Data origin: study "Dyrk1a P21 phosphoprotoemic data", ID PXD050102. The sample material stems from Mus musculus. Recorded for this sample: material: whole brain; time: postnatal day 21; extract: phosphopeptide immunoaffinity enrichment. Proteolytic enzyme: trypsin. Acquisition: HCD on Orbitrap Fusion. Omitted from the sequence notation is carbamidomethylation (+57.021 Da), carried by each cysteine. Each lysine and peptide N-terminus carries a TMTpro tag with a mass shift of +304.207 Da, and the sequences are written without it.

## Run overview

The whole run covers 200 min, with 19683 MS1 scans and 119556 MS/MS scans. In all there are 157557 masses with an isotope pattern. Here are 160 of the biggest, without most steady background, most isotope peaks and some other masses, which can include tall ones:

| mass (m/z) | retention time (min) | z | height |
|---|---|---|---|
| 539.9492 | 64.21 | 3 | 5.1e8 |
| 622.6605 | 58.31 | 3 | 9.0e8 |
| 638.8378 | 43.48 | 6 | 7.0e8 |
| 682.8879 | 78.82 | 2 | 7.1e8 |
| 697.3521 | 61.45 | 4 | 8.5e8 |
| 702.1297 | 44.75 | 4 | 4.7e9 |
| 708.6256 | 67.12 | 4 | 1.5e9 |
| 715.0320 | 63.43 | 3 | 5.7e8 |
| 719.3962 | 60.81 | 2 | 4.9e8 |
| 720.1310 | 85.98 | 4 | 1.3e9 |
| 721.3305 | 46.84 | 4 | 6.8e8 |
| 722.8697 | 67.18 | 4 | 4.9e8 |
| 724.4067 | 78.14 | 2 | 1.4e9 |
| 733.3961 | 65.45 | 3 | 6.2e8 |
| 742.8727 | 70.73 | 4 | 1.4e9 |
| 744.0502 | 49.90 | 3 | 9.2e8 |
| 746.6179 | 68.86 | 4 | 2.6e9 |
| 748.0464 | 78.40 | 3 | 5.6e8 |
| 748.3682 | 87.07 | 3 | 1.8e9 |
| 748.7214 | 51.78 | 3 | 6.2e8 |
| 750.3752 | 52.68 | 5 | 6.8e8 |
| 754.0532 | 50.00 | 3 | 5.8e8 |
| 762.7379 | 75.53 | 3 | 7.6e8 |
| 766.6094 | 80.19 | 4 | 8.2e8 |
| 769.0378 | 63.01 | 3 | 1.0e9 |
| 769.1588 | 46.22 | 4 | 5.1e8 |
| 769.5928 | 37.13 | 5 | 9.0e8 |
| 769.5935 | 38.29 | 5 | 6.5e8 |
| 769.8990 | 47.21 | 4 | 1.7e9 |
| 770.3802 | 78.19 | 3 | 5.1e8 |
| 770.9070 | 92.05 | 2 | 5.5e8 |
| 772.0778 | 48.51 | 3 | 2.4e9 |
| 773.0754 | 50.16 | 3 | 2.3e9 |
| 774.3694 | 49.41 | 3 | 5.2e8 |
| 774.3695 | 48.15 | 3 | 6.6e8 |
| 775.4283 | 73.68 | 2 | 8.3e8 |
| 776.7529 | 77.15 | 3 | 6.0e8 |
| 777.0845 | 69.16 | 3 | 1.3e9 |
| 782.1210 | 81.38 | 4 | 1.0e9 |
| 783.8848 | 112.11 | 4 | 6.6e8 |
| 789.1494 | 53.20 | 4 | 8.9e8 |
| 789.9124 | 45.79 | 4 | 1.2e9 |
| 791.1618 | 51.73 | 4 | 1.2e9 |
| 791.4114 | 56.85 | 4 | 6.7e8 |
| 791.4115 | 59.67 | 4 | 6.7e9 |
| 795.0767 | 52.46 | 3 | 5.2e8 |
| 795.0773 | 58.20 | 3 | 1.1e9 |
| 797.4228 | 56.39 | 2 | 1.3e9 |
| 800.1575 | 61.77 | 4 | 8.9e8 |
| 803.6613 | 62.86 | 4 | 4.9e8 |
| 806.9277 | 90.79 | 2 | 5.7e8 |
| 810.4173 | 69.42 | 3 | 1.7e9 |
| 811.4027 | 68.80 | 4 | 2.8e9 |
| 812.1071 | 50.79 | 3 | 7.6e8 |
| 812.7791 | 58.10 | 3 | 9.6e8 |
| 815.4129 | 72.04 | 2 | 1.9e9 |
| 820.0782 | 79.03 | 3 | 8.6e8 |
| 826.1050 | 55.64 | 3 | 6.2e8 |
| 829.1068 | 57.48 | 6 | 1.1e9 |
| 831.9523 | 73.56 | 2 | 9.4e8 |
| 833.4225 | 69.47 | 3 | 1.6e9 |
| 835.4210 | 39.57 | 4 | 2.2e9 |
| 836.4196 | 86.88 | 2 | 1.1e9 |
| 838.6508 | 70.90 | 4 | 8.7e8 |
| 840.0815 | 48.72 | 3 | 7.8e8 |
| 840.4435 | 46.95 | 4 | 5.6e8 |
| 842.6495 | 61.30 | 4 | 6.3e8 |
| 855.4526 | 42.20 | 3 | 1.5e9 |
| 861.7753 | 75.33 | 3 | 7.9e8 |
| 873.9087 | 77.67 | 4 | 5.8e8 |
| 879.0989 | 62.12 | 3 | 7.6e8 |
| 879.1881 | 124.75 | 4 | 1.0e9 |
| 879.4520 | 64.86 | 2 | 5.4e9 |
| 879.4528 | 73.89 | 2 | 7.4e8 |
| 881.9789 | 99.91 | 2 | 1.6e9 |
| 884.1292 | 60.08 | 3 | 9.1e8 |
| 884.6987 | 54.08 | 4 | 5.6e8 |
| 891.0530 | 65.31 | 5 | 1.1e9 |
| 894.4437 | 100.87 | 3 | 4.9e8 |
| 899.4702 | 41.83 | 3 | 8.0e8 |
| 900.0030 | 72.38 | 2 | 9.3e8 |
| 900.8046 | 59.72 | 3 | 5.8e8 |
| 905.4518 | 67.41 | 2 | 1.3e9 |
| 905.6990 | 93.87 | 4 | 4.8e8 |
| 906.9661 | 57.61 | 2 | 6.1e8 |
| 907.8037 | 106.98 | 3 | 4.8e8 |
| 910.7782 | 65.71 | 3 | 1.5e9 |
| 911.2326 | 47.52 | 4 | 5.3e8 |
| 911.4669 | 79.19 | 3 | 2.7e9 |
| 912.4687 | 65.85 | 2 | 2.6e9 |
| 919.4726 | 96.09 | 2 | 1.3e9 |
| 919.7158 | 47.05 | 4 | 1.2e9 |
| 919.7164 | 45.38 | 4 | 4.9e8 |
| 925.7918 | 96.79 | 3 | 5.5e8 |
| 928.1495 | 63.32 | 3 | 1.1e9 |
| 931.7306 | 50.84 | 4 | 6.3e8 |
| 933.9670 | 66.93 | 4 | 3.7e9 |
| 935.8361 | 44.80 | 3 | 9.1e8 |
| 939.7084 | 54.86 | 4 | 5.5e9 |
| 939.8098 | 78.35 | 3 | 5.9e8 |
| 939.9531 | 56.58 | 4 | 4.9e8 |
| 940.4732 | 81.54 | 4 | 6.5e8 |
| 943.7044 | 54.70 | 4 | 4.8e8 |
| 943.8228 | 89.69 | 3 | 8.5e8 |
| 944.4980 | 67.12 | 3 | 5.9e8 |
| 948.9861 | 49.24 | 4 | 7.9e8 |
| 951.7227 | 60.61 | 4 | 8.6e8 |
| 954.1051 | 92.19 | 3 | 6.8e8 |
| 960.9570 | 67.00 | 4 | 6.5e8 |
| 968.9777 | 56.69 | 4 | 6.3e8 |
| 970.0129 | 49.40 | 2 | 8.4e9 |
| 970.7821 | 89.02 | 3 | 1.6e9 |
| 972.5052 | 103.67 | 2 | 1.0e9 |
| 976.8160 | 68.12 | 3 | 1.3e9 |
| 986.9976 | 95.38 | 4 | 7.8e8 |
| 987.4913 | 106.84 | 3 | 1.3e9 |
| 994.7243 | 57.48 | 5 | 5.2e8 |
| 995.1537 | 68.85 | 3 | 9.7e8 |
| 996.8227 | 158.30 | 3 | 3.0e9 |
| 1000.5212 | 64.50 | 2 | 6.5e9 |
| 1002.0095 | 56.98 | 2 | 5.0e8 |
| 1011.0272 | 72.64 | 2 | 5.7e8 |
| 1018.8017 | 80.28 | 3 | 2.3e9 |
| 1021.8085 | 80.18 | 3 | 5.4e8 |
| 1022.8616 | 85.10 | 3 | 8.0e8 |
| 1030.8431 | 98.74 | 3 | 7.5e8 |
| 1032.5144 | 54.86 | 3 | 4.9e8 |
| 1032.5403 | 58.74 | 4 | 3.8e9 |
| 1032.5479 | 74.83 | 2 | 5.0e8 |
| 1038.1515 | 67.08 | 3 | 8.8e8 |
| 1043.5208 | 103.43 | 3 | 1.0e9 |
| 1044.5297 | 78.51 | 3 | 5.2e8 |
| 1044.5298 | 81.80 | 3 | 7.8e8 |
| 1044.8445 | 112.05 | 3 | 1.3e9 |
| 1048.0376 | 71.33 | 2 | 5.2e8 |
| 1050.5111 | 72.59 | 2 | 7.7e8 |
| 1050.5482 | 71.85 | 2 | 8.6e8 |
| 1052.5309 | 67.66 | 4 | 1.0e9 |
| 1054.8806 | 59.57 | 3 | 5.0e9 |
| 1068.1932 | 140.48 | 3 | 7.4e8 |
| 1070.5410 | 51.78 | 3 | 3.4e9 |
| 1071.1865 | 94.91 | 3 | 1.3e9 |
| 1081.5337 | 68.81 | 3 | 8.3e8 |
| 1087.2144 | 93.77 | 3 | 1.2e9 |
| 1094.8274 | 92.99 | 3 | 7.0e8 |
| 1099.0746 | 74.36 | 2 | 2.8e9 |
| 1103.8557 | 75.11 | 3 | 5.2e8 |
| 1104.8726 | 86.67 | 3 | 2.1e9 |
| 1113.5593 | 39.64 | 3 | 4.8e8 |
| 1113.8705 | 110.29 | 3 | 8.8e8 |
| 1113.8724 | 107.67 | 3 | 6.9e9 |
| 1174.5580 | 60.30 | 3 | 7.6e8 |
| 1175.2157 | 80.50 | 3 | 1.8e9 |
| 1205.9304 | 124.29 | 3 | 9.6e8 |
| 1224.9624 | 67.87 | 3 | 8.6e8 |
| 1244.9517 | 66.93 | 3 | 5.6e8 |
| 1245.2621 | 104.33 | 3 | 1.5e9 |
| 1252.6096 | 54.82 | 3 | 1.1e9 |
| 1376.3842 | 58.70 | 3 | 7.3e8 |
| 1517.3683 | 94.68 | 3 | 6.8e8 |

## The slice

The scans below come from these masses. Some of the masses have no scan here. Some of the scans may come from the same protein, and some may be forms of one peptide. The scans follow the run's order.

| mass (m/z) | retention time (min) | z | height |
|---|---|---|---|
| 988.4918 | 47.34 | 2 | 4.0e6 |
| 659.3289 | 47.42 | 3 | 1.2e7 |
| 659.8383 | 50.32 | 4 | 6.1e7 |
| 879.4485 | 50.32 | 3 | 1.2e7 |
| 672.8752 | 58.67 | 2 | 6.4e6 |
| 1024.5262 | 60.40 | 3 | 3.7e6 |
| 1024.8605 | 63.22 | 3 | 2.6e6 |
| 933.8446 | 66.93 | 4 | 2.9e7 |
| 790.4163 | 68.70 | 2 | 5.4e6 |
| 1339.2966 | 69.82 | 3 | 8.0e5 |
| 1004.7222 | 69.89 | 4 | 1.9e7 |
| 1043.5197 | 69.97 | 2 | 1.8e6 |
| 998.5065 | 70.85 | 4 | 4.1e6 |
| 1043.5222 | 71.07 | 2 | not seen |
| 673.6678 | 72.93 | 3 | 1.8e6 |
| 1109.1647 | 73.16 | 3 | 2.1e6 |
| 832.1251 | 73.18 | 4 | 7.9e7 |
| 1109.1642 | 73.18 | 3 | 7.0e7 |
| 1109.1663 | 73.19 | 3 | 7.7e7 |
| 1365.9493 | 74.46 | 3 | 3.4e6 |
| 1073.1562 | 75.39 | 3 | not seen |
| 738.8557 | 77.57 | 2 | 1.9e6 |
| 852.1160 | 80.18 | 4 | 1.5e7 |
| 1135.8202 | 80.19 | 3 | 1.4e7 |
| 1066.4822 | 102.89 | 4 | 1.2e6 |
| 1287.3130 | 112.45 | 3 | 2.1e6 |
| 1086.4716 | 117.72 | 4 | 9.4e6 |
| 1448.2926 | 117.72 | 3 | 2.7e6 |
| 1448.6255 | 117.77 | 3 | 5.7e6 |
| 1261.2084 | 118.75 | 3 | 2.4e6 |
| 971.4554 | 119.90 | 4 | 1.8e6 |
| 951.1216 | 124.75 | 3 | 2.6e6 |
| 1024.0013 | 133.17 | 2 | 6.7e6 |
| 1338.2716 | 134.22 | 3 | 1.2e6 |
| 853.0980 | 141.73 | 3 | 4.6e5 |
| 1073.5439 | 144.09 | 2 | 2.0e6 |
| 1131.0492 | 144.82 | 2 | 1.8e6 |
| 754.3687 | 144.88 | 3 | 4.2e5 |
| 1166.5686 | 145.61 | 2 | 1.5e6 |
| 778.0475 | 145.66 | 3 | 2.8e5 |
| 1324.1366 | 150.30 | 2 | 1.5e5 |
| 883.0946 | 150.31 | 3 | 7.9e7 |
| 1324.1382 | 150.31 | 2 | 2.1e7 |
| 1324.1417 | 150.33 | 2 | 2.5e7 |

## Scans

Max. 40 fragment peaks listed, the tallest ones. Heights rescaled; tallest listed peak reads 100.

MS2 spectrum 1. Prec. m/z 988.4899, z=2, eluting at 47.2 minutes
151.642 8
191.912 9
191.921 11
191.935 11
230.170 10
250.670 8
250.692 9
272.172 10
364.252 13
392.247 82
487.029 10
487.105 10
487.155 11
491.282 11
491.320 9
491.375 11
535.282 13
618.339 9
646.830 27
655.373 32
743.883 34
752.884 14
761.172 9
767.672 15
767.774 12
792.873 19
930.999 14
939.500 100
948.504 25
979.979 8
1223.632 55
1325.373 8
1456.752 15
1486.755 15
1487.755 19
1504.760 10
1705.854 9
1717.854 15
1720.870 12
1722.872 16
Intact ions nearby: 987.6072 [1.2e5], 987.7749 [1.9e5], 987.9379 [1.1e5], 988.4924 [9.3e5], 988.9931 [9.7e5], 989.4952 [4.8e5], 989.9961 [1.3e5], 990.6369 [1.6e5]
Assignments:
y2	272.172
a1	364.252
b1	392.247
y9²⁺	535.282
y5	618.339
y12-H3PO4²⁺	646.830
b4-H3PO4	655.373
y14-H3PO4²⁺	743.883
y14²⁺	792.873
precursor-H3PO4²⁺	939.500
precursor-NH3²⁺	979.979
y11	1223.632
y14-H3PO4	1486.755
y14-H3PO4 isotope	1487.755
Proposed peptide: SPPS(ph)PGHQSVQAFPR, fairly confident, 90%

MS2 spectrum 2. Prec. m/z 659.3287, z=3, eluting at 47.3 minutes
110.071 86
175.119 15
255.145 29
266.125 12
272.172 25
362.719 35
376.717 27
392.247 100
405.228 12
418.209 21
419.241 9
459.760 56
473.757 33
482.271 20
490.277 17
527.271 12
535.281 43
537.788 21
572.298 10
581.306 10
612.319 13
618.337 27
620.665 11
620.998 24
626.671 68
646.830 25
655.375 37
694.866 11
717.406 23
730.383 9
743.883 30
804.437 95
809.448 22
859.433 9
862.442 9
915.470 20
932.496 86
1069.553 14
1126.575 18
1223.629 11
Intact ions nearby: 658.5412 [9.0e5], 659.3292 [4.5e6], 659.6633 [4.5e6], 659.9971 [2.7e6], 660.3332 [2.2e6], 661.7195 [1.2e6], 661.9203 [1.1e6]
The same neutral mass as scan 1, in a different charge state and at about the same time. Shared peaks include scan 1's b1, y2, y5, y9²⁺ and y11.
Assignments:
imm H	110.071
y1	175.119
y2-NH3	255.145
int(HQ)	266.125
y2	272.172
b1	392.247
y3	419.241
b7-H3PO4²⁺	473.757
y4	490.277
y9²⁺	535.281
b8-H3PO4²⁺	537.788
b9-H3PO4²⁺	581.306
y11²⁺	612.319
y5	618.337
precursor-H3PO4³⁺	626.671
y12-H3PO4²⁺	646.830
b4-H3PO4	655.375
b11-H3PO4²⁺	694.866
y6	717.406
b12-H3PO4²⁺	730.383
y14-H3PO4²⁺	743.883
y7	804.437
b6-H3PO4	809.448
y8-NH3	915.470
y8	932.496
y9	1069.553
y10	1126.575
y11	1223.629
Proposed peptide: SPPS(ph)PGHQSVQAFPR, confident, 99%

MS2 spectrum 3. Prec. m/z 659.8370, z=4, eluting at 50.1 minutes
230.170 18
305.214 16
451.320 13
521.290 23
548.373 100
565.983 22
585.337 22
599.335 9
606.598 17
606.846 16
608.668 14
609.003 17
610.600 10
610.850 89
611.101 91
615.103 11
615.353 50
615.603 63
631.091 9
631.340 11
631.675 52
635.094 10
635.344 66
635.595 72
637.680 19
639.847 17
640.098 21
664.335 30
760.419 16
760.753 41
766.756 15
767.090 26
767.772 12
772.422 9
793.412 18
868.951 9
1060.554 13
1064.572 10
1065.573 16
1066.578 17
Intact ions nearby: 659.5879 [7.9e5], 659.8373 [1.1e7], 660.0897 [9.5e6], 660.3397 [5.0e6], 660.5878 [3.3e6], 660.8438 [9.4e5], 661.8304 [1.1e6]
Assignments:
whole tag	305.214
y1	451.320
b2	521.290
y2	548.373
b5²⁺	585.337
precursor-H3PO4⁴⁺	635.344
precursor-H3PO4⁴⁺ isotope	635.595
Proposed peptide: TDSEKPFRGS(ph)QS(ph)PK, leaning, 75%; else TDS(ph)EKPFRGSQS(ph)PK, doubtful, 10%

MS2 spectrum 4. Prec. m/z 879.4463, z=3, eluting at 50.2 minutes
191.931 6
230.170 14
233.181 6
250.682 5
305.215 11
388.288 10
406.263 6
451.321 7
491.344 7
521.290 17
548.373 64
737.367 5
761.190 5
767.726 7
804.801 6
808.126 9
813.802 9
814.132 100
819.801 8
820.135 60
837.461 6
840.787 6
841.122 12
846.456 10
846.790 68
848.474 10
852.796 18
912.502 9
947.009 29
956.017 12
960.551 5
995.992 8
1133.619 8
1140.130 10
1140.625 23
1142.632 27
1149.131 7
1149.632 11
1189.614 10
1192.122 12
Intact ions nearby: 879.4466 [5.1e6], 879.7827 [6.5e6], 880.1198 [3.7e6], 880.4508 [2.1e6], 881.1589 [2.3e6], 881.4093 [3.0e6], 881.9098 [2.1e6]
Assignments:
whole tag	305.215
b1	406.263
y1	451.321
b2	521.290
y2	548.373
b4	737.367
precursor-H3PO4³⁺	846.790
b10-H3PO4²⁺	848.474
b11-H3PO4²⁺	912.502
b12-H3PO4²⁺	995.992
Proposed peptide: TDSEKPFRGS(ph)QS(ph)PK, fairly confident, 85%; else TDS(ph)EKPFRGSQS(ph)PK, doubtful, 10%

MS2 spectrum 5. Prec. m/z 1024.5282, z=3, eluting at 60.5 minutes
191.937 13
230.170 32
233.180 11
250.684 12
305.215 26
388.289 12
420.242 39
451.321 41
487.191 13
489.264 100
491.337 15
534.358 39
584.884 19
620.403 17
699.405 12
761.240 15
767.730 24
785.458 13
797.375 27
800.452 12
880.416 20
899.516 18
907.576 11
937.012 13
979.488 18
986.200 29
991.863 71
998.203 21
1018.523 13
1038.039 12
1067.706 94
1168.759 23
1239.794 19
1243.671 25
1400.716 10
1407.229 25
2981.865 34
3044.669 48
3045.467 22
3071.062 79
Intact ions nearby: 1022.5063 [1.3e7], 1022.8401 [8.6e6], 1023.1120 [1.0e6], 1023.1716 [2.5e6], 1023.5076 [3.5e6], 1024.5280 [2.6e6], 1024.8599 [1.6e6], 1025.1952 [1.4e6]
Assignments:
whole tag	305.215
b1	420.242
y1	451.321
b2-H3PO4	489.264
y4²⁺	534.358
y5²⁺	584.884
y6²⁺	620.403
b4-H3PO4	699.405
y9²⁺	785.458
b4	797.375
b5-H3PO4	800.452
b5-H2O	880.416
b6-H3PO4	899.516
y12²⁺	937.012
b6-H2O	979.488
precursor-H3PO4³⁺	991.863
precursor-H2O³⁺	1018.523
y14²⁺	1038.039
y4	1067.706
y5	1168.759
y6	1239.794
Proposed peptide: DS(ph)PITVSDSSESNEATPSKK, confident, 99%

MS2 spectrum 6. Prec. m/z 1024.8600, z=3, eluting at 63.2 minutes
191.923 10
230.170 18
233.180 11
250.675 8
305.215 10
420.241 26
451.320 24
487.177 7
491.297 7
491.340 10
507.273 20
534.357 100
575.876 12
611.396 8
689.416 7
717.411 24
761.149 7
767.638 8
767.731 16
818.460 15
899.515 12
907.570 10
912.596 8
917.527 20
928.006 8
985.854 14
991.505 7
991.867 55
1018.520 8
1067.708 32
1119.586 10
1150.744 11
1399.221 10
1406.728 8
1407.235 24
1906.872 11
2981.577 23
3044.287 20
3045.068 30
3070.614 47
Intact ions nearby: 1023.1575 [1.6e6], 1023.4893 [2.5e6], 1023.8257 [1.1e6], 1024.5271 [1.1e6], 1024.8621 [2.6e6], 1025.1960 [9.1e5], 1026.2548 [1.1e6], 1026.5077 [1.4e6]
Assignments:
whole tag	305.215
b1	420.241
y1	451.320
b2	507.273
y4²⁺	534.357
y5-H3PO4²⁺	575.876
y6-H3PO4²⁺	611.396
a4	689.416
b4	717.411
b5	818.460
b6-H2O	899.515
b6	917.527
y12-H3PO4²⁺	928.006
precursor-H3PO4³⁺	991.867
precursor-H2O³⁺	1018.520
y4	1067.708
b8	1119.586
y5-H3PO4	1150.744
b16-H3PO4	1906.872
Proposed peptide: DSPITVSDSSESNEAT(ph)PSKK isolated at M+1, confident, 98%

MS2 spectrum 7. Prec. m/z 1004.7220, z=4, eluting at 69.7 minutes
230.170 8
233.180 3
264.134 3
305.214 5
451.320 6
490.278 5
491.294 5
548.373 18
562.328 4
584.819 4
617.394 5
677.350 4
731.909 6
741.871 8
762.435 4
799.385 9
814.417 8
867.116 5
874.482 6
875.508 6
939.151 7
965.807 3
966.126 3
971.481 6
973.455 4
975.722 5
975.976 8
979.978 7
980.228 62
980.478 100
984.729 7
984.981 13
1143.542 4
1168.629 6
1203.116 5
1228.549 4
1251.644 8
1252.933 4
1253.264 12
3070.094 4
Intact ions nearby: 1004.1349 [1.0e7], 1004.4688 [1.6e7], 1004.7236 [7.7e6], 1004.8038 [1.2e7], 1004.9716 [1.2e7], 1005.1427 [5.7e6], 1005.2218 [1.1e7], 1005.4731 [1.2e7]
Assignments:
whole tag	305.214
y1	451.320
y5²⁺	490.278
b1	491.294
b2	562.328
y9²⁺	677.350
b7-H3PO4²⁺	731.909
y10²⁺	741.871
y11²⁺	799.385
b4	814.417
precursor-H3PO4⁴⁺	980.228
precursor-H3PO4⁴⁺ isotope	980.478
b14-H2O²⁺	1143.542
y19²⁺	1228.549
Proposed peptide: WAHDKFS(ph)GEEGEIEDDESGTENREEK, fairly confident, 90%

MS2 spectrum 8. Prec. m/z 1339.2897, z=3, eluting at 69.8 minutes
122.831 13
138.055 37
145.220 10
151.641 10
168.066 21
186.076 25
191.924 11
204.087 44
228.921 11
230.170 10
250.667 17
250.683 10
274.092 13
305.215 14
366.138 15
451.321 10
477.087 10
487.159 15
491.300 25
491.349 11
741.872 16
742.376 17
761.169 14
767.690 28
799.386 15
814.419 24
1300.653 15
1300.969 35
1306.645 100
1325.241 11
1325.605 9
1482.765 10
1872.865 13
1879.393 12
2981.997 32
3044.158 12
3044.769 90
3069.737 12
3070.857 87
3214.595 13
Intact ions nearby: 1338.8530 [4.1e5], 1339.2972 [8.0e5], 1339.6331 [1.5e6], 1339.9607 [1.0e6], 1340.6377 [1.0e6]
The same neutral mass as scan 7, at another charge and at about the same time. Shared peaks include scan 7's b1, b4, y1, y10²⁺ and y11²⁺.
Assignments:
whole tag	305.215
y1	451.321
b1	491.300
y10²⁺	741.872
y10²⁺ isotope	742.376
y11²⁺	799.386
b4	814.419
precursor-H3PO4³⁺	1306.645
Proposed peptide: WAHDKFS(ph)GEEGEIEDDESGTENREEK, tentative, 55%

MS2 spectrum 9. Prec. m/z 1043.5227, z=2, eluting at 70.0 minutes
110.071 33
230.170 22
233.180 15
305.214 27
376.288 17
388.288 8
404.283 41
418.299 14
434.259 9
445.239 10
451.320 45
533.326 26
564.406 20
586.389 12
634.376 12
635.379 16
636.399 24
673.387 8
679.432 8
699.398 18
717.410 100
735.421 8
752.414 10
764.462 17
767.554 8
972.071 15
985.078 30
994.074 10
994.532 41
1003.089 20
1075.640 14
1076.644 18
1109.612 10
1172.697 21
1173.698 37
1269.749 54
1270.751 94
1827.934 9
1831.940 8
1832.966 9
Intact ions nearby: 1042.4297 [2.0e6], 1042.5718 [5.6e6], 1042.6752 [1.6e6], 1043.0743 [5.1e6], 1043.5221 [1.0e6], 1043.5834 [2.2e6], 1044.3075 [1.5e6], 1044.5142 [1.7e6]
Assignments:
whole tag	305.214
b1	434.259
y1	451.320
y2	564.406
y3	679.432
precursor-H3PO4²⁺	994.532
y8	1109.612
Proposed peptide: EQT(ph)FSGGTSQDIK, tentative, 60%; else EQTFS(ph)GGTSQDIK, doubtful, 30%

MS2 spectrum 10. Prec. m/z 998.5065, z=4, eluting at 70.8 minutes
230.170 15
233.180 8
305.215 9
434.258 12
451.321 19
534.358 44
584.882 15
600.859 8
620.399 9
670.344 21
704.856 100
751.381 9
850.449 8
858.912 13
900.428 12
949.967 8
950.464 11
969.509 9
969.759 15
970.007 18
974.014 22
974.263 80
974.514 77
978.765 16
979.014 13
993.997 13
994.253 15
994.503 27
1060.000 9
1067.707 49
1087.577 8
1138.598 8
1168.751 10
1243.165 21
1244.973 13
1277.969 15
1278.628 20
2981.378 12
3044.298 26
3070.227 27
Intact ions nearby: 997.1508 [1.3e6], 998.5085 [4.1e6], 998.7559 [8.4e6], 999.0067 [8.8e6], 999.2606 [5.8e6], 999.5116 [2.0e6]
Relative to scan 5, the neutral mass is about 919.43 Da heavier. Recurring here: that scan's y1, y4, y4²⁺, y5, y5²⁺ and y6²⁺.
Assignments:
whole tag	305.215
b1	434.258
y1	451.321
y4²⁺	534.358
y5²⁺	584.882
y6²⁺	620.399
b9²⁺	670.344
b10-H3PO4²⁺	704.856
b4	751.381
b5	850.449
b12²⁺	858.912
b13-H2O²⁺	900.428
b14-H2O²⁺	949.967
b14-NH3²⁺	950.464
precursor-H3PO4⁴⁺	974.014
precursor-H3PO4⁴⁺ isotope	974.263
precursor-H3PO4⁴⁺ 2nd isotope	974.514
precursor-H2O⁴⁺	993.997
precursor-NH3⁴⁺	994.253
precursor-NH3⁴⁺ isotope	994.503
b16²⁺	1060.000
y4	1067.707
y15²⁺	1087.577
y5	1168.751
y18²⁺	1243.165
Proposed peptide: ESTEVFARDS(ph)PITVSDSSESNEATPSKK, fairly confident, 90%

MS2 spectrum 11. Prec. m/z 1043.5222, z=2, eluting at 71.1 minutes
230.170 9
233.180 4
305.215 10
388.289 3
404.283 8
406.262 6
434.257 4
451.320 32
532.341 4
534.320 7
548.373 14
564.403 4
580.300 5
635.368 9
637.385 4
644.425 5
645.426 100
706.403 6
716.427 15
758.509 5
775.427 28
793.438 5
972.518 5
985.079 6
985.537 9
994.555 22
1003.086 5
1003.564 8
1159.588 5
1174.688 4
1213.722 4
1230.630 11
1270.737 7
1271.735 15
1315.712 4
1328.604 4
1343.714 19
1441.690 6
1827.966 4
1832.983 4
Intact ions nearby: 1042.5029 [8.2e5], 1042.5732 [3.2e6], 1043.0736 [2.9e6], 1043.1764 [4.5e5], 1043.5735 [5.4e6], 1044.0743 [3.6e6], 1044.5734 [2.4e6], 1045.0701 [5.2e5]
Assignments:
whole tag	305.215
a1	406.262
b1	434.257
y1	451.320
a2	534.320
y2	564.403
y10	1343.714
Proposed peptide: EQT(ph)FSGGTSQDIK, tentative, 50%; else EQTFSGGTS(ph)QDIK, doubtful, 15%; else EQTFS(ph)GGTSQDIK, doubtful, 15%; else EQTFSGGT(ph)SQDIK, doubtful, 5%

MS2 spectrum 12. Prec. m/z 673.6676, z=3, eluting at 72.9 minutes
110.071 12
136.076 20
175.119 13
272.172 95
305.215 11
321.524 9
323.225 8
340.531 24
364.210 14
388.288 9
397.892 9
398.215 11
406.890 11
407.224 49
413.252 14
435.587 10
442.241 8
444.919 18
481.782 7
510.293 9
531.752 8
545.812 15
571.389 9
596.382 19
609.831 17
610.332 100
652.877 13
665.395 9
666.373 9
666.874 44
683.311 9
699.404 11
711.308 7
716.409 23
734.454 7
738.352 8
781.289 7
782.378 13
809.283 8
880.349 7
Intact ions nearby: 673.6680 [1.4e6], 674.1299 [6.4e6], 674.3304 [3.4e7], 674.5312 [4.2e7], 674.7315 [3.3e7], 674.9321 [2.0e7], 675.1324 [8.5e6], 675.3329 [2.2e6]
Assignments:
imm H	110.071
y1	175.119
y2	272.172
whole tag	305.215
b7²⁺	531.752
Proposed peptide: AS(ph)PEVGHLLSQEDPR, tentative, 50%; else ASPEVGHLLS(ph)QEDPR, doubtful, 5%

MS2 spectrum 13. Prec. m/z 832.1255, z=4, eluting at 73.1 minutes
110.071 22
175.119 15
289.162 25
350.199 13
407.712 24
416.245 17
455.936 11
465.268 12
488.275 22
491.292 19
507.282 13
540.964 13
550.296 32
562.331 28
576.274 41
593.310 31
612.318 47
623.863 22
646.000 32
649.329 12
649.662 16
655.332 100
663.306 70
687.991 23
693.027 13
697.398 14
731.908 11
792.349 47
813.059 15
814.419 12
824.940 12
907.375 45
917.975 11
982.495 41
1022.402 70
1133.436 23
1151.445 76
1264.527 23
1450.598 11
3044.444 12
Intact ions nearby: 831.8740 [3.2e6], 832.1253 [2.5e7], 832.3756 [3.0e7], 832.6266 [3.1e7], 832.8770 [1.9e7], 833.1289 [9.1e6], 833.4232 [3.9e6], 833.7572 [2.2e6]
Relative to scan 7, the neutral mass is about 690.39 Da lighter. Recurring here: that scan's b1, b2 and b4.
Assignments:
imm H	110.071
y1	175.119
y2	289.162
b3²⁺	350.199
b4²⁺	407.712
b5³⁺	416.245
b6³⁺	465.268
b1	491.292
b2	562.331
y5	576.274
b5²⁺	623.863
y6	663.306
b12³⁺	687.991
b6²⁺	697.398
b7-H3PO4²⁺	731.908
y7	792.349
b4	814.419
b9-H3PO4²⁺	824.940
y8	907.375
b11-H3PO4²⁺	917.975
b12-H3PO4²⁺	982.495
y9	1022.402
y10-H2O	1133.436
y10	1151.445
y11	1264.527
y13	1450.598
Proposed peptide: WAHDKFS(ph)GEEGEIEDDESGTENR, confident, 99%

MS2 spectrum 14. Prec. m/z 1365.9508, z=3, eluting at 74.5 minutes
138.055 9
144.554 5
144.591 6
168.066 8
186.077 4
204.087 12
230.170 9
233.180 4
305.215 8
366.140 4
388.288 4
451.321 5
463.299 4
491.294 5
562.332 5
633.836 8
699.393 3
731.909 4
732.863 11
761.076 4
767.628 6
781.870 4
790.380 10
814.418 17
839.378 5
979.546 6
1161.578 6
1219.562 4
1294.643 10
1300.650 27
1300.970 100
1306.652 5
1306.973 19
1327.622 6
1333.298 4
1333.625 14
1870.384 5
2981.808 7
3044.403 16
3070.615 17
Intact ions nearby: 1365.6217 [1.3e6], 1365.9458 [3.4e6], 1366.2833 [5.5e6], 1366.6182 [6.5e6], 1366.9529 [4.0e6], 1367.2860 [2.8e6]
Against scan 7, the neutral mass is about 79.97 Da heavier. The peaks in common include that scan's b1, b2, b4 and y1. Moved by the same mass, divided by the ion's charge: that scan's y11²⁺ to 839.378.
Assignments:
whole tag	305.215
y1	451.321
a1	463.299
b1	491.294
b2	562.332
y8²⁺	633.836
b3	699.393
b7-H3PO4²⁺	731.909
y10-H3PO4²⁺	732.863
y11-H3PO4²⁺	790.380
b4	814.418
y11²⁺	839.378
y5	979.546
precursor-H3PO4³⁺	1333.298
precursor-H3PO4³⁺ isotope	1333.625
Proposed peptide: WAHDKFS(ph)GEEGEIEDDES(ph)GTENREEK, leaning, 80%; else WAHDKFS(ph)GEEGEIEDDESGT(ph)ENREEK, doubtful, 10%

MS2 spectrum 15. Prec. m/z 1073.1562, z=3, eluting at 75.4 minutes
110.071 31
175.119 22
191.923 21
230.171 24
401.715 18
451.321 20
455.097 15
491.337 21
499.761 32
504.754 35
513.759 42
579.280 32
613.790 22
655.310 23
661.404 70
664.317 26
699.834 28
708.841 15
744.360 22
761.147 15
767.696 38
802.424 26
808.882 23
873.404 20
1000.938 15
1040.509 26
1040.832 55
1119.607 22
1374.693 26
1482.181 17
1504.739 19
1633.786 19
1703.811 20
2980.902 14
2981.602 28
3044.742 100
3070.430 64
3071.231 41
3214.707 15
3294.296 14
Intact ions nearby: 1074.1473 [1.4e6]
Assignments:
imm H	110.071
y1	175.119
b4²⁺	401.715
b6-H2O²⁺	504.754
b6²⁺	513.759
b7²⁺	579.280
b8-H2O²⁺	613.790
y5	661.404
b9-H2O²⁺	664.317
b10-H2O²⁺	699.834
b10²⁺	708.841
b11²⁺	744.360
b4	802.424
b12²⁺	808.882
b13²⁺	873.404
b16-H3PO4²⁺	1000.938
precursor-H3PO4³⁺	1040.509
y9	1119.607
y12-H3PO4	1374.693
y15-H3PO4	1703.811
Proposed peptide: SCLHSHMSTAAEEAS(ph)DEESIPIIYR, fairly confident, 90%

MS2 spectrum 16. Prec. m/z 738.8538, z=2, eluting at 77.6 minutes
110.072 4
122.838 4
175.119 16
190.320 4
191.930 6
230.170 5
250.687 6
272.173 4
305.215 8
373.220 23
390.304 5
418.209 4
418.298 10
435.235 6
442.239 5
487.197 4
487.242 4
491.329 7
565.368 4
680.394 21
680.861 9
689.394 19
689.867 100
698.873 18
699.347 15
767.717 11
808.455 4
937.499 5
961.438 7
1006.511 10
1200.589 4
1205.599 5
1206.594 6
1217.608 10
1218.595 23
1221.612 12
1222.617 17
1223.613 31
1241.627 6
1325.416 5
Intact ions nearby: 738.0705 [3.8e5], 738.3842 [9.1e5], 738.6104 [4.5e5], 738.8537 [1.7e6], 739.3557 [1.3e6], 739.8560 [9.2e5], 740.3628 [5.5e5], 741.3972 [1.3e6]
Assignments:
y1	175.119
whole tag	305.215
y3	373.220
a1	390.304
b1	418.298
y4-H3PO4	442.239
b2	565.368
b3	680.394
precursor-H3PO4²⁺	689.867
y6-H3PO4	699.347
b4	808.455
b5	937.499
y8-H3PO4	961.438
b6-H3PO4	1006.511
Proposed peptide: LFDQES(ph)PTR, confident, 99%

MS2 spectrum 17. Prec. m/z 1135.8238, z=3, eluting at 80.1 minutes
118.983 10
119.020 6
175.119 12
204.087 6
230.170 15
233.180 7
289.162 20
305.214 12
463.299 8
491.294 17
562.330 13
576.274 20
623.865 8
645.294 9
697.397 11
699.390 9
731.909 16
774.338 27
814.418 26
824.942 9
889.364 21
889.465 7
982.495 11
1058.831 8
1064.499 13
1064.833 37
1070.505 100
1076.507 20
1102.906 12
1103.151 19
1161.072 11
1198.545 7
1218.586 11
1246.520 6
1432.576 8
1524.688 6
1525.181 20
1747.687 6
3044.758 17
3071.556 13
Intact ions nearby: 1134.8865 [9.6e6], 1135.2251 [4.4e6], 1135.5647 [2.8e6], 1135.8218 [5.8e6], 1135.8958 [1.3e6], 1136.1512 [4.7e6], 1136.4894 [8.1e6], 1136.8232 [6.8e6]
Against scan 13, this peptide measures about 79.98 Da heavier. Shared peaks include that scan's b1, b2, b4, b5²⁺, b6²⁺, y1, y2 and y5.
Assignments:
y1	175.119
y2	289.162
whole tag	305.214
a1	463.299
b1	491.294
b2	562.330
y5	576.274
b5²⁺	623.865
y6-H3PO4	645.294
b6²⁺	697.397
b3	699.390
b7-H3PO4²⁺	731.909
y7-H3PO4	774.338
b4	814.418
b9-H3PO4²⁺	824.942
y8-H3PO4	889.364
b10-H3PO4²⁺	889.465
b12-H3PO4²⁺	982.495
precursor-H3PO4³⁺	1103.151
b15-H3PO4²⁺	1161.072
b16-H3PO4²⁺	1218.586
y11-H3PO4	1246.520
y13-H3PO4	1432.576
y16-H3PO4	1747.687
Proposed peptide: WAHDKFS(ph)GEEGEIEDDES(ph)GTENR, confident, 98%

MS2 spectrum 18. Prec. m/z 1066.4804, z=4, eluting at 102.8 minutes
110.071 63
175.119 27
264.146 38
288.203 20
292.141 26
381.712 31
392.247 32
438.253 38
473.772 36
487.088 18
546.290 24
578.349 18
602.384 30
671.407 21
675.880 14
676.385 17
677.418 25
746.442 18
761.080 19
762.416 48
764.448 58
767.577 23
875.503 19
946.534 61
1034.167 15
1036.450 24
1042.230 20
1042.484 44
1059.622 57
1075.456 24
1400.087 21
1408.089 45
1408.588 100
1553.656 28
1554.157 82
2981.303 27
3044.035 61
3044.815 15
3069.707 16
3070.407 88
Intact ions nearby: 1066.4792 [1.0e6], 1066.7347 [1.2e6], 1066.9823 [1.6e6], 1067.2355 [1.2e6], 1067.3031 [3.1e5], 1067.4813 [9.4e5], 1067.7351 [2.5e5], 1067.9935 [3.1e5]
Assignments:
imm H	110.071
y1	175.119
y2	288.203
int(PGH)	292.141
b1	392.247
y4	546.290
b3	602.384
b10²⁺	675.880
b10²⁺ isotope	676.385
b4	762.416
b5	875.503
b6	946.534
b7	1059.622
y9-H3PO4	1075.456
y25-H3PO4²⁺	1408.089
y25-H3PO4²⁺ isotope	1408.588
y28-H3PO4²⁺	1553.656
y28-H3PO4²⁺ isotope	1554.157
Proposed peptide: SPLCLALPGHPGALEGRPEEDEDTEDSEES(ph)DEELR, leaning, 70%; else SPLCLALPGHPGALEGRPEEDEDTEDS(ph)EESDEELR, doubtful, 20%

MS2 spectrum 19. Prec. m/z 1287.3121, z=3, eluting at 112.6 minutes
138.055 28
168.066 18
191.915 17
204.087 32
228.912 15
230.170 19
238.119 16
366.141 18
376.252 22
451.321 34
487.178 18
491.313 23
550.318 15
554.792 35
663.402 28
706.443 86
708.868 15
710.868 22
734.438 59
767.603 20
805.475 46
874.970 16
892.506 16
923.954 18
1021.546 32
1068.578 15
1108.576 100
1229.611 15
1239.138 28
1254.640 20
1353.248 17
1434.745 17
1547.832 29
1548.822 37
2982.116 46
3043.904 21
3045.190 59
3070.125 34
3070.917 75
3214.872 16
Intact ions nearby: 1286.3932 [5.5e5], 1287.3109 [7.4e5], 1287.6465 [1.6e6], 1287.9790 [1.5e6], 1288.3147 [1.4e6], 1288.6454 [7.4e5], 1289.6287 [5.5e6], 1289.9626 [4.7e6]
Assignments:
b1	376.252
y1	451.321
b3	550.318
b4	663.402
y4	706.443
y10-H3PO4²⁺	710.868
b5	734.438
b6	805.475
b7	892.506
y14-H3PO4²⁺	923.954
b8	1021.546
b9	1108.576
precursor-H3PO4³⁺	1254.640
b13	1434.745
b14	1547.832
Proposed peptide: ASSLAASESPASALPTGIPEAEPRS(ph)PQS(ph)PASK, fairly confident, 90%

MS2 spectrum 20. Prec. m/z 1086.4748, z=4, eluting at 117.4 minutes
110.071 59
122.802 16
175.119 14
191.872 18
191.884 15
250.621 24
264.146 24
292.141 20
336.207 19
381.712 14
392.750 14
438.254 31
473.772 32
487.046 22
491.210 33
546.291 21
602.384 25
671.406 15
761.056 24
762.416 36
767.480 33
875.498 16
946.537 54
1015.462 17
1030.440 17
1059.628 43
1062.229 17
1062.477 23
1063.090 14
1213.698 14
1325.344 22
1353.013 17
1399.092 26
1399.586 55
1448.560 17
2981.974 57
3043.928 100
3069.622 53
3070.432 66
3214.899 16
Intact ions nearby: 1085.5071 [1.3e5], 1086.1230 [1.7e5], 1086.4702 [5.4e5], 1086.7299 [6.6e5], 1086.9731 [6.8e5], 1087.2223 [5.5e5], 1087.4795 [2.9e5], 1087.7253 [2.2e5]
Assignments:
imm H	110.071
y1	175.119
int(PGH)	292.141
y4	546.291
b3	602.384
b4	762.416
b5	875.498
b6	946.537
b7	1059.628
b9	1213.698
Proposed peptide: SPLCLALPGHPGALEGRPEEDEDTEDS(ph)EES(ph)DEELR, tentative, 60%; else SPLCLALPGHPGALEGRPEEDEDT(ph)EDSEES(ph)DEELR, doubtful, 20%; else SPLCLALPGHPGALEGRPEEDEDT(ph)EDS(ph)EESDEELR, doubtful, 10%

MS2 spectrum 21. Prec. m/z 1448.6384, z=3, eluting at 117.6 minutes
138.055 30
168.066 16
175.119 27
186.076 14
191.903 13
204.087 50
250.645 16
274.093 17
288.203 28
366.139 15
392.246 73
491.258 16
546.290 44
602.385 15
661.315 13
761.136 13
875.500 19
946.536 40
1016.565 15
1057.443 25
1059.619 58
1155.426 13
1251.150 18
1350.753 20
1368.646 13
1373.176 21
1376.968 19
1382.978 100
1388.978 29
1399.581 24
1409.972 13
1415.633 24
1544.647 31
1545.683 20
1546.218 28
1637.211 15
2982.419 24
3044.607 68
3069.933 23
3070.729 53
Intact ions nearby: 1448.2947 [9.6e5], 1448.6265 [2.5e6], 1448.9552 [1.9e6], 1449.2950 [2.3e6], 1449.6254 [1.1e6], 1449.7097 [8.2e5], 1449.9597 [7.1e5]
Assignments:
y1	175.119
y2	288.203
b1	392.246
y4	546.290
b3	602.385
y5	661.315
b5	875.500
b6	946.536
b7	1059.619
y9-H3PO4	1155.426
b21²⁺	1251.150
b10	1350.753
b23²⁺	1373.176
precursor-H3PO4³⁺	1415.633
Proposed peptide: SPLCLALPGHPGALEGRPEEDEDTEDS(ph)EES(ph)DEELR isolated at M+1, fairly confident, 85%

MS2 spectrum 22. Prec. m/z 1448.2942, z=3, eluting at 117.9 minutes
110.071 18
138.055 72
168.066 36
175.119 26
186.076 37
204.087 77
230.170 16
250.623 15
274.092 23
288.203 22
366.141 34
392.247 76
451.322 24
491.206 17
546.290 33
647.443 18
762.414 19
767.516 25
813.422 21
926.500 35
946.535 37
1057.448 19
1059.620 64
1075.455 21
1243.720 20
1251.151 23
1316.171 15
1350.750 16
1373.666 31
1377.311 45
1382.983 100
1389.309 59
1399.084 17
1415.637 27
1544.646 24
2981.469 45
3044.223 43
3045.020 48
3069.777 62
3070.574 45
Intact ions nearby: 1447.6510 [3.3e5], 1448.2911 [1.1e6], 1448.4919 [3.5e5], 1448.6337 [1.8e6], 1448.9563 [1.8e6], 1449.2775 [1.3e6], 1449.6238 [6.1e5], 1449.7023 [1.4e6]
Assignments:
imm H	110.071
y1	175.119
y2	288.203
b1	392.247
y4	546.290
b4	762.414
b6	946.535
b7	1059.620
y9-H3PO4	1075.455
b21²⁺	1251.151
b10	1350.750
precursor-H3PO4³⁺	1415.637
Proposed peptide: SPLCLALPGHPGALEGRPEEDEDT(ph)EDSEES(ph)DEELR, tentative, 50%; else SPLCLALPGHPGALEGRPEEDEDT(ph)EDS(ph)EESDEELR, doubtful, 35%

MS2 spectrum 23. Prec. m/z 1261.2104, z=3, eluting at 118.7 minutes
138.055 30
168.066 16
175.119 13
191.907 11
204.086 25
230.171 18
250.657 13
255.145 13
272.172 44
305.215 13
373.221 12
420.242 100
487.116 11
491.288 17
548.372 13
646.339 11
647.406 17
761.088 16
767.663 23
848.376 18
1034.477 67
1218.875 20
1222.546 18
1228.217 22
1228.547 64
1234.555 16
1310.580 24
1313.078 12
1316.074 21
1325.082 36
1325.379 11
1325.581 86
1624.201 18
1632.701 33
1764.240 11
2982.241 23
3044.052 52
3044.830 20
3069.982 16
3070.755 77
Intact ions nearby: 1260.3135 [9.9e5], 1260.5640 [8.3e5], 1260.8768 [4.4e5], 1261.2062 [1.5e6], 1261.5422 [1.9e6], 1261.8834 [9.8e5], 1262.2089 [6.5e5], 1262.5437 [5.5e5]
Assignments:
y1	175.119
y2-NH3	255.145
y2	272.172
whole tag	305.215
y3	373.221
b1	420.242
b3	646.339
y14-H3PO4²⁺	848.376
b6	1034.477
precursor-H3PO4³⁺	1228.217
precursor-H3PO4³⁺ isotope	1228.547
y23-H3PO4²⁺	1325.082
y23-H3PO4²⁺ isotope	1325.581
Proposed peptide: DPESWDPGYVSSFTDSYRDDCS(ph)SLEQTPR isolated at M+1, doubtful, 35%; else DPESWDPGYVSSFTDSYRDDCSS(ph)LEQTPR isolated at M+1, doubtful, 30%; else DPESWDPGYVSSFTDS(ph)YRDDCSSLEQTPR isolated at M+1, doubtful, 10%; else DPESWDPGYVSSFTDSYRDDCSSLEQT(ph)PR isolated at M+1, doubtful, 10%

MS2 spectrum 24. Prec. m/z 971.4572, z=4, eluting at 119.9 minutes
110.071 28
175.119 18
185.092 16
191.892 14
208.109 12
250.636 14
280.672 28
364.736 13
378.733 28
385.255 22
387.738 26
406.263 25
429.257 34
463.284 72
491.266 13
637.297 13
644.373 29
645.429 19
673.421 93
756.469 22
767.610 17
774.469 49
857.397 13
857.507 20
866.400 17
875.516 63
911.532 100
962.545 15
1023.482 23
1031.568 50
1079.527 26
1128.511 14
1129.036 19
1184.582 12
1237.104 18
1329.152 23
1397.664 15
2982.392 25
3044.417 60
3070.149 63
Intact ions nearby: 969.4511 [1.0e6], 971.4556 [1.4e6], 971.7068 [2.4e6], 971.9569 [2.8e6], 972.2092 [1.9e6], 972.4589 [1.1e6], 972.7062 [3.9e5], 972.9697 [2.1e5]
Assignments:
imm H	110.071
y1	175.119
int(PS)	185.092
y3	385.255
b1	406.263
b2	463.284
y6	644.373
a4	645.429
b4	673.421
b5	774.469
y23³⁺	857.397
b6-H2O	857.507
y16-H3PO4²⁺	866.400
b6	875.516
y9	911.532
b7	962.545
b8-H3PO4	1031.568
y20-H3PO4²⁺	1079.527
y20²⁺	1128.511
Proposed peptide: TGPLTTSS(ph)PSSQVLEALHSDDCHS(ph)PGLGTTPIR, leaning, 70%; else TGPLTTSS(ph)PSSQVLEALHS(ph)DDCHSPGLGTTPIR, doubtful, 10%; else TGPLTTSSPSS(ph)QVLEALHSDDCHS(ph)PGLGTTPIR, doubtful, 5%

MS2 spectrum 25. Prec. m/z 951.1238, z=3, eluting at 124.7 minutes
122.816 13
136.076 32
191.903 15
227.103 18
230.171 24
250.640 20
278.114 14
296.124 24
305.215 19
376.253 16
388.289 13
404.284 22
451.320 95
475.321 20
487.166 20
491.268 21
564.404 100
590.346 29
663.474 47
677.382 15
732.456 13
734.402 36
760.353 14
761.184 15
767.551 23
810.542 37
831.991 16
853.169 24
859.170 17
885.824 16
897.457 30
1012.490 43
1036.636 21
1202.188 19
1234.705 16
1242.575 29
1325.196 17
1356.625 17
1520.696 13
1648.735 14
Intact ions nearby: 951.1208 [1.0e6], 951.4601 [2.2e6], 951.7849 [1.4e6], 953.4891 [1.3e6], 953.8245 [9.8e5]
Assignments:
imm Y	136.076
int(PE)	227.103
int(NY)	278.114
whole tag	305.215
b1	376.253
y1	451.320
b2	475.321
y2	564.404
b3	590.346
y3	663.474
b4	677.382
b5	734.402
y4	810.542
b6	897.457
b7	1012.490
y6	1036.636
y8-H3PO4	1234.705
b9	1242.575
b10	1356.625
b12	1648.735
Proposed peptide: AVDSGYDTENYES(ph)PEFVLK, confident, 99%

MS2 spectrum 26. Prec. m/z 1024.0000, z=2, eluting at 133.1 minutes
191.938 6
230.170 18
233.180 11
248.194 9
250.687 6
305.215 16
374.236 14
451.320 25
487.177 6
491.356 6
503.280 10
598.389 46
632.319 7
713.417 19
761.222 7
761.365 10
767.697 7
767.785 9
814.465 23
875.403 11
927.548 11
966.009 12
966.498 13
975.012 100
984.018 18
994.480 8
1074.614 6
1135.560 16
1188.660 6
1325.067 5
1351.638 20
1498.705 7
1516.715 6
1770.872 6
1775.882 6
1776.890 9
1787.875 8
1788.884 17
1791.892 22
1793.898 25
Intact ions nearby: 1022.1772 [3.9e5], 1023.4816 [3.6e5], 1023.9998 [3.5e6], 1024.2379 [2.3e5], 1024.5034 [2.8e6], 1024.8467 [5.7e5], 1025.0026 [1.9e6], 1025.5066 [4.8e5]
Assignments:
whole tag	305.215
y1	451.320
b2-H3PO4	503.280
y2	598.389
b3-H3PO4	632.319
y3	713.417
b4-H3PO4	761.365
y4	814.465
b5-H3PO4	875.403
y5	927.548
precursor-H3PO4²⁺	975.012
y6	1074.614
b7-H3PO4	1135.560
y7	1188.660
b9-H3PO4	1351.638
b10-H3PO4	1498.705
Proposed peptide: S(ph)EEENFLTDFK, confident, 99%

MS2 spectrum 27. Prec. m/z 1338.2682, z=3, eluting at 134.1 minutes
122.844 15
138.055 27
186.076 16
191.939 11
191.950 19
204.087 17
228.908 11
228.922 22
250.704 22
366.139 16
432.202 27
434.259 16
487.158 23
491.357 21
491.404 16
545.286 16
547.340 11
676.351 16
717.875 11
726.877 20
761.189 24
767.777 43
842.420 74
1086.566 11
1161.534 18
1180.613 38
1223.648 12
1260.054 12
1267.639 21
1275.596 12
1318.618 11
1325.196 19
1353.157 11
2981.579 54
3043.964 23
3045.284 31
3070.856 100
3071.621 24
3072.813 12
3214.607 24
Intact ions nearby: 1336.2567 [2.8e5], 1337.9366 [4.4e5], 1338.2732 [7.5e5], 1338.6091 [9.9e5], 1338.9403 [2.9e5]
Assignments:
y3	432.202
b1	434.259
y4	545.286
b2	547.340
b8²⁺	676.351
b9-H2O²⁺	717.875
b9²⁺	726.877
y7	842.420
b6	1086.566
y10	1180.613
b7	1223.648
y11	1267.639
Proposed peptide: EIFQYTHQTLES(ph)DS(ph)EDEVQSPQIPAELPCR isolated at M+2, doubtful, 30%; else EIFQYTHQTLES(ph)DSEDEVQS(ph)PQIPAELPCR isolated at M+2, doubtful, 15%; else EIFQYTHQT(ph)LESDS(ph)EDEVQSPQIPAELPCR isolated at M+2, doubtful, 10%; else EIFQYTHQT(ph)LES(ph)DSEDEVQSPQIPAELPCR isolated at M+2, doubtful, 10%

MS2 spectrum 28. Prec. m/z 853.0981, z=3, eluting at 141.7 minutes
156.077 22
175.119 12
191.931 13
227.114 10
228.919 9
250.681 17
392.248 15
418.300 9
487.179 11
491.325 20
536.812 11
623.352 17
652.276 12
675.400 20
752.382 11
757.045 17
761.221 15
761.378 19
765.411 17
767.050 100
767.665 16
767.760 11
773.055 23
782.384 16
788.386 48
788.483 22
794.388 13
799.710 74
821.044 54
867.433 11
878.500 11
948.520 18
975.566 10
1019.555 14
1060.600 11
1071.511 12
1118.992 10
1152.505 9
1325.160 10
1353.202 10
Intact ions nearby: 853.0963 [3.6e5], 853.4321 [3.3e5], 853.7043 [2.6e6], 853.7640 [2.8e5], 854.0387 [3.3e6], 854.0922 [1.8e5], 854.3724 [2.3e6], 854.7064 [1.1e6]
Assignments:
y1	156.077
y2	227.114
b1	418.300
y11²⁺	536.812
y6	623.352
b3	675.400
b4	788.483
y9	878.500
b5	948.520
y10	975.566
b6	1019.555
Proposed peptide: LQELCAPDSS(ph)PPGVVPVLSAH, leaning, 70%; else LQELCAPDS(ph)SPPGVVPVLSAH, doubtful, 30%

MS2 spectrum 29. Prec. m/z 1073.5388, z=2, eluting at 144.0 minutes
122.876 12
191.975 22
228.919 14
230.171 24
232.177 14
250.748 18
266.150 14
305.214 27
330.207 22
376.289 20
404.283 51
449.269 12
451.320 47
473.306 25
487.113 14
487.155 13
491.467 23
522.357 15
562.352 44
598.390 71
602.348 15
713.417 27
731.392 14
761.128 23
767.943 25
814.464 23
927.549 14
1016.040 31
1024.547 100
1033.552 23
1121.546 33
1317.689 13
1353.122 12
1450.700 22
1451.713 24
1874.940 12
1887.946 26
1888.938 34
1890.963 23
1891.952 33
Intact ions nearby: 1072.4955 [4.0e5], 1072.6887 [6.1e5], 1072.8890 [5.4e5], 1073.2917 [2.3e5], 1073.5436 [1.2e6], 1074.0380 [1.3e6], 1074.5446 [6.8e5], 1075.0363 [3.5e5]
Relative to scan 26, the neutral mass is about 99.08 Da heavier. Shared peaks include scan 26's y1, y2, y3, y4 and y5.
Assignments:
whole tag	305.214
a1	376.289
b1	404.283
y1	451.320
b2-H3PO4	473.306
y2	598.390
b3-H3PO4	602.348
y3	713.417
b4-H3PO4	731.392
y4	814.464
y5	927.549
precursor-H3PO4²⁺	1024.547
b7-H3PO4	1121.546
b10-H3PO4	1450.700
b10-H3PO4 isotope	1451.713
Proposed peptide: VS(ph)EEENFLTDFK, confident, 99%

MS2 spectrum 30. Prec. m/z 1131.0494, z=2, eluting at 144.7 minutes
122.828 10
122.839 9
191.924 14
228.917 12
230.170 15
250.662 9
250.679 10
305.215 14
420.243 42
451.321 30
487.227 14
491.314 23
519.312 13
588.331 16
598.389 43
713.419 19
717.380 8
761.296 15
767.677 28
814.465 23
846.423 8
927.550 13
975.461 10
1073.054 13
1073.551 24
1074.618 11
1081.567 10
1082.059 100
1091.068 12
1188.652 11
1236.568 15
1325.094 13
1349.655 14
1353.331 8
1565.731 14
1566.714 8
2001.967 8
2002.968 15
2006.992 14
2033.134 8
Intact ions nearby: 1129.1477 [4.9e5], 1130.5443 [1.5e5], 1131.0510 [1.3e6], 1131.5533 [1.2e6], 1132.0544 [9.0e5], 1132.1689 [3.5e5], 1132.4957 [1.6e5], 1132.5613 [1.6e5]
Against scan 29, this peptide measures about 115.02 Da heavier. Shared peaks include scan 29's y1, y2, y3, y4 and y5. Shifted by that mass: scan 29's b1 to 519.312 (b2 here).
Assignments:
whole tag	305.215
b1	420.243
y1	451.321
a2	491.314
b2	519.312
b3-H3PO4	588.331
y2	598.389
y3	713.419
b4-H3PO4	717.380
y4	814.465
b5-H3PO4	846.423
y5	927.550
b6-H3PO4	975.461
y6	1074.618
precursor-H3PO4²⁺	1082.059
y7	1188.652
b8-H3PO4	1236.568
b9-H3PO4	1349.655
b11-H3PO4	1565.731
Proposed peptide: DVS(ph)EEENFLTDFK, confident, 99%

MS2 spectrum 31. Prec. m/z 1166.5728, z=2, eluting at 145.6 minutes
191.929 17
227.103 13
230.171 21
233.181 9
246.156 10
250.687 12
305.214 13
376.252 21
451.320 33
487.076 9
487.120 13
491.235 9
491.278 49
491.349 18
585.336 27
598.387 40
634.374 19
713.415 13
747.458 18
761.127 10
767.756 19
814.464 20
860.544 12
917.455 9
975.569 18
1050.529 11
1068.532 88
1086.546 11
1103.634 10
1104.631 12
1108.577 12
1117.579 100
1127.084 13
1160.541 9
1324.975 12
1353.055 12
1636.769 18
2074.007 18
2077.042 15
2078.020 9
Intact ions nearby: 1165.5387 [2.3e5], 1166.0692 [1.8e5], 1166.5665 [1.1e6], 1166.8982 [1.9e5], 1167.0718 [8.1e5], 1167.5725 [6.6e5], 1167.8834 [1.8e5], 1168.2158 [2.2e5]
Relative to scan 30, the neutral mass is about 71.05 Da heavier. The peaks in common include that scan's y1, y2, y3 and y4. Moved by the same mass: scan 30's b1 to 491.278 (b2 here).
Assignments:
whole tag	305.214
b1	376.252
y1	451.320
b2	491.278
y2	598.387
y3	713.415
y4	814.464
b6-H3PO4	917.455
precursor-H3PO4²⁺	1117.579
b8-H3PO4	1160.541
b12-H3PO4	1636.769
Proposed peptide: ADVS(ph)EEENFLTDFK, confident, 99%

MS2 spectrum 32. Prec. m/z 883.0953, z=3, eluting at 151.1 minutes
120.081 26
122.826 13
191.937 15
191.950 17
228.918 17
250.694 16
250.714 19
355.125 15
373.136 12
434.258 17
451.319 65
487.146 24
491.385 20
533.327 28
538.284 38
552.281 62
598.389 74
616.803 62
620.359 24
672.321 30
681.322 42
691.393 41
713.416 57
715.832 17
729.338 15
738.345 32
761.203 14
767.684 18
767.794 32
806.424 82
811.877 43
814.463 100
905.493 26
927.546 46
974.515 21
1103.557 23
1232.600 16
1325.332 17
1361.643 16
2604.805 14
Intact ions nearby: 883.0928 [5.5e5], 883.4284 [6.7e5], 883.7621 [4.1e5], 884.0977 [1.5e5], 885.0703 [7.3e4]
Relative to scan 31, the neutral mass is about 315.13 Da heavier. Recurring here: that scan's y1, y2, y3 and y4. Moved by the same mass: that scan's b1 to 691.393 (b4 here), b2 to 806.424 (b5 here).
Assignments:
imm F	120.081
int(EEN-H2O)	355.125
int(EEN)	373.136
b1	434.258
y1	451.319
b2	533.327
y2	598.389
b3	620.359
b4	691.393
y3	713.416
b5	806.424
y4	814.463
b6	905.493
y5	927.546
b7-H3PO4	974.515
b8-H3PO4	1103.557
b9-H3PO4	1232.600
b10-H3PO4	1361.643
Proposed peptide: EVSADVS(ph)EEENFLTDFK, confident, 99%

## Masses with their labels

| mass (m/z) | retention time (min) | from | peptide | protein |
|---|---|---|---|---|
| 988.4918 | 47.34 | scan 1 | SPPS(ph)PGHQSVQAFPR | Aatk |
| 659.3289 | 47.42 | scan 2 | SPPS(ph)PGHQSVQAFPR | Aatk |
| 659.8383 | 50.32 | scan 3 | TDSEKPFRGS(ph)QS(ph)PK (site uncertain) | Thrap3 |
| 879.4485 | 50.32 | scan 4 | TDSEKPFRGS(ph)QS(ph)PK (site uncertain) | Thrap3 |
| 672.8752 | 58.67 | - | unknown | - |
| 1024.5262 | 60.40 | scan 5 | DS(ph)PITVSDSSESNEATPSKK | Nwd2 |
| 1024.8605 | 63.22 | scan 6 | DSPITVSDSSESNEAT(ph)PSKK isolated at M+1 | Nwd2 |
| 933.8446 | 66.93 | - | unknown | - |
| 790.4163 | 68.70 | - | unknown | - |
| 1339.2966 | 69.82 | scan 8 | WAHDKFS(ph)GEEGEIEDDESGTENREEK (uncertain) | Thrap3, if the peptide is right |
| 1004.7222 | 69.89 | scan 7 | WAHDKFS(ph)GEEGEIEDDESGTENREEK | Thrap3 |
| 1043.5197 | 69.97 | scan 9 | EQT(ph)FSGGTSQDIK (site uncertain) | Thrap3 |
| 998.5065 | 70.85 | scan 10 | ESTEVFARDS(ph)PITVSDSSESNEATPSKK | Nwd2 |
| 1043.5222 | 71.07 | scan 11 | EQT(ph)FSGGTSQDIK (site uncertain) | Thrap3 |
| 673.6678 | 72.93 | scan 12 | AS(ph)PEVGHLLSQEDPR (uncertain) | Aatk, if the peptide is right |
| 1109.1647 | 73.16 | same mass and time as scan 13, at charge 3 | WAHDKFS(ph)GEEGEIEDDESGTENR | Thrap3 |
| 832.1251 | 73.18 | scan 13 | WAHDKFS(ph)GEEGEIEDDESGTENR | Thrap3 |
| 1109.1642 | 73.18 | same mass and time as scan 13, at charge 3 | WAHDKFS(ph)GEEGEIEDDESGTENR | Thrap3 |
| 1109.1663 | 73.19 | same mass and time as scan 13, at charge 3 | WAHDKFS(ph)GEEGEIEDDESGTENR | Thrap3 |
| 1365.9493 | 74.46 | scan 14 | WAHDKFS(ph)GEEGEIEDDES(ph)GTENREEK (site uncertain) | Thrap3 |
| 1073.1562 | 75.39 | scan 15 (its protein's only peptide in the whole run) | SCLHSHMSTAAEEAS(ph)DEESIPIIYR | Zzz3 (rests on one peptide) |
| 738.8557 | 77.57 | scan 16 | LFDQES(ph)PTR | Aatk |
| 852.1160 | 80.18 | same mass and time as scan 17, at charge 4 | WAHDKFS(ph)GEEGEIEDDES(ph)GTENR | Thrap3 |
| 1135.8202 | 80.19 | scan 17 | WAHDKFS(ph)GEEGEIEDDES(ph)GTENR | Thrap3 |
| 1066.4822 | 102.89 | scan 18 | SPLCLALPGHPGALEGRPEEDEDTEDSEES(ph)DEELR (site uncertain) | Aatk |
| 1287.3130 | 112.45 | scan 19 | ASSLAASESPASALPTGIPEAEPRS(ph)PQS(ph)PASK | Nhsl3 |
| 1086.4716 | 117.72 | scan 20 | SPLCLALPGHPGALEGRPEEDEDTEDS(ph)EES(ph)DEELR (site uncertain) | Aatk |
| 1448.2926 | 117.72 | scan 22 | SPLCLALPGHPGALEGRPEEDEDT(ph)EDSEES(ph)DEELR (site uncertain) | Aatk |
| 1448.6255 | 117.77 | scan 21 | SPLCLALPGHPGALEGRPEEDEDTEDS(ph)EES(ph)DEELR isolated at M+1 | Aatk |
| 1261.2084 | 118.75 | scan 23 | DPESWDPGYVSSFTDSYRDDCS(ph)SLEQTPR isolated at M+1 (site uncertain) | Aatk |
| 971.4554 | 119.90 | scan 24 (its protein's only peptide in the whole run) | TGPLTTSS(ph)PSSQVLEALHSDDCHS(ph)PGLGTTPIR (site uncertain) | Slx4 (rests on one peptide) |
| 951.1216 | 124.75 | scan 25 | AVDSGYDTENYES(ph)PEFVLK | Aatk |
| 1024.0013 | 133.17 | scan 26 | S(ph)EEENFLTDFK | Ptprz1 |
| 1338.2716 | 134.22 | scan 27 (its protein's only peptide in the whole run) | EIFQYTHQTLES(ph)DS(ph)EDEVQSPQIPAELPCR isolated at M+2 (only a guess) | Slx4, if the peptide is right (rests on one peptide) |
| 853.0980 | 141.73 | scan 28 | LQELCAPDSS(ph)PPGVVPVLSAH (site uncertain) | Aatk |
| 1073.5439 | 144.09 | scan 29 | VS(ph)EEENFLTDFK | Ptprz1 |
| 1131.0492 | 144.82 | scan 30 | DVS(ph)EEENFLTDFK | Ptprz1 |
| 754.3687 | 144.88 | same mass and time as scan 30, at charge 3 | DVS(ph)EEENFLTDFK | Ptprz1 |
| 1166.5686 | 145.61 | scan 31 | ADVS(ph)EEENFLTDFK | Ptprz1 |
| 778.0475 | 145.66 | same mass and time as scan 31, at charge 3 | ADVS(ph)EEENFLTDFK | Ptprz1 |
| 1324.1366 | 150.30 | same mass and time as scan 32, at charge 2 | EVSADVS(ph)EEENFLTDFK | Ptprz1 |
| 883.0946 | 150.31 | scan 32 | EVSADVS(ph)EEENFLTDFK | Ptprz1 |
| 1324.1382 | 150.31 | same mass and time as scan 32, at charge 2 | EVSADVS(ph)EEENFLTDFK | Ptprz1 |
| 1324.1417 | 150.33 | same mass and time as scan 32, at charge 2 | EVSADVS(ph)EEENFLTDFK | Ptprz1 |

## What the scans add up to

- Scans 1, 2, 16, 18, 20, 21, 22, 23, 25 and 28: 6 peptides of Serine/threonine-protein kinase LMTK1 (Aatk, Q80YE4). These scans cover residues 507-527, 688-716, 938-956, 1032-1046, 1133-1167 and 1233-1241 of its 1365 residues. Scan 12 may belong here too.
- Scans 3, 4, 7, 9, 11, 13, 14 and 17: 4 peptides of Thyroid hormone receptor-associated protein 3 (Thrap3, Q569Z6). These scans cover residues 203-215, 394-407 and 918-943 of its 951 residues. Scan 8 may belong here too.
- Scans 5, 6 and 10: 2 peptides of NACHT and WD repeat domain-containing protein 2 (Nwd2, Q6P5U7). These scans cover residues 1692-1719 of its 1742 residues.
- Scans 26, 29, 30, 31 and 32: 5 peptides of Receptor-type tyrosine-protein phosphatase zeta (Ptprz1, B9EKR1). These scans cover residues 570-586 of its 2312 residues.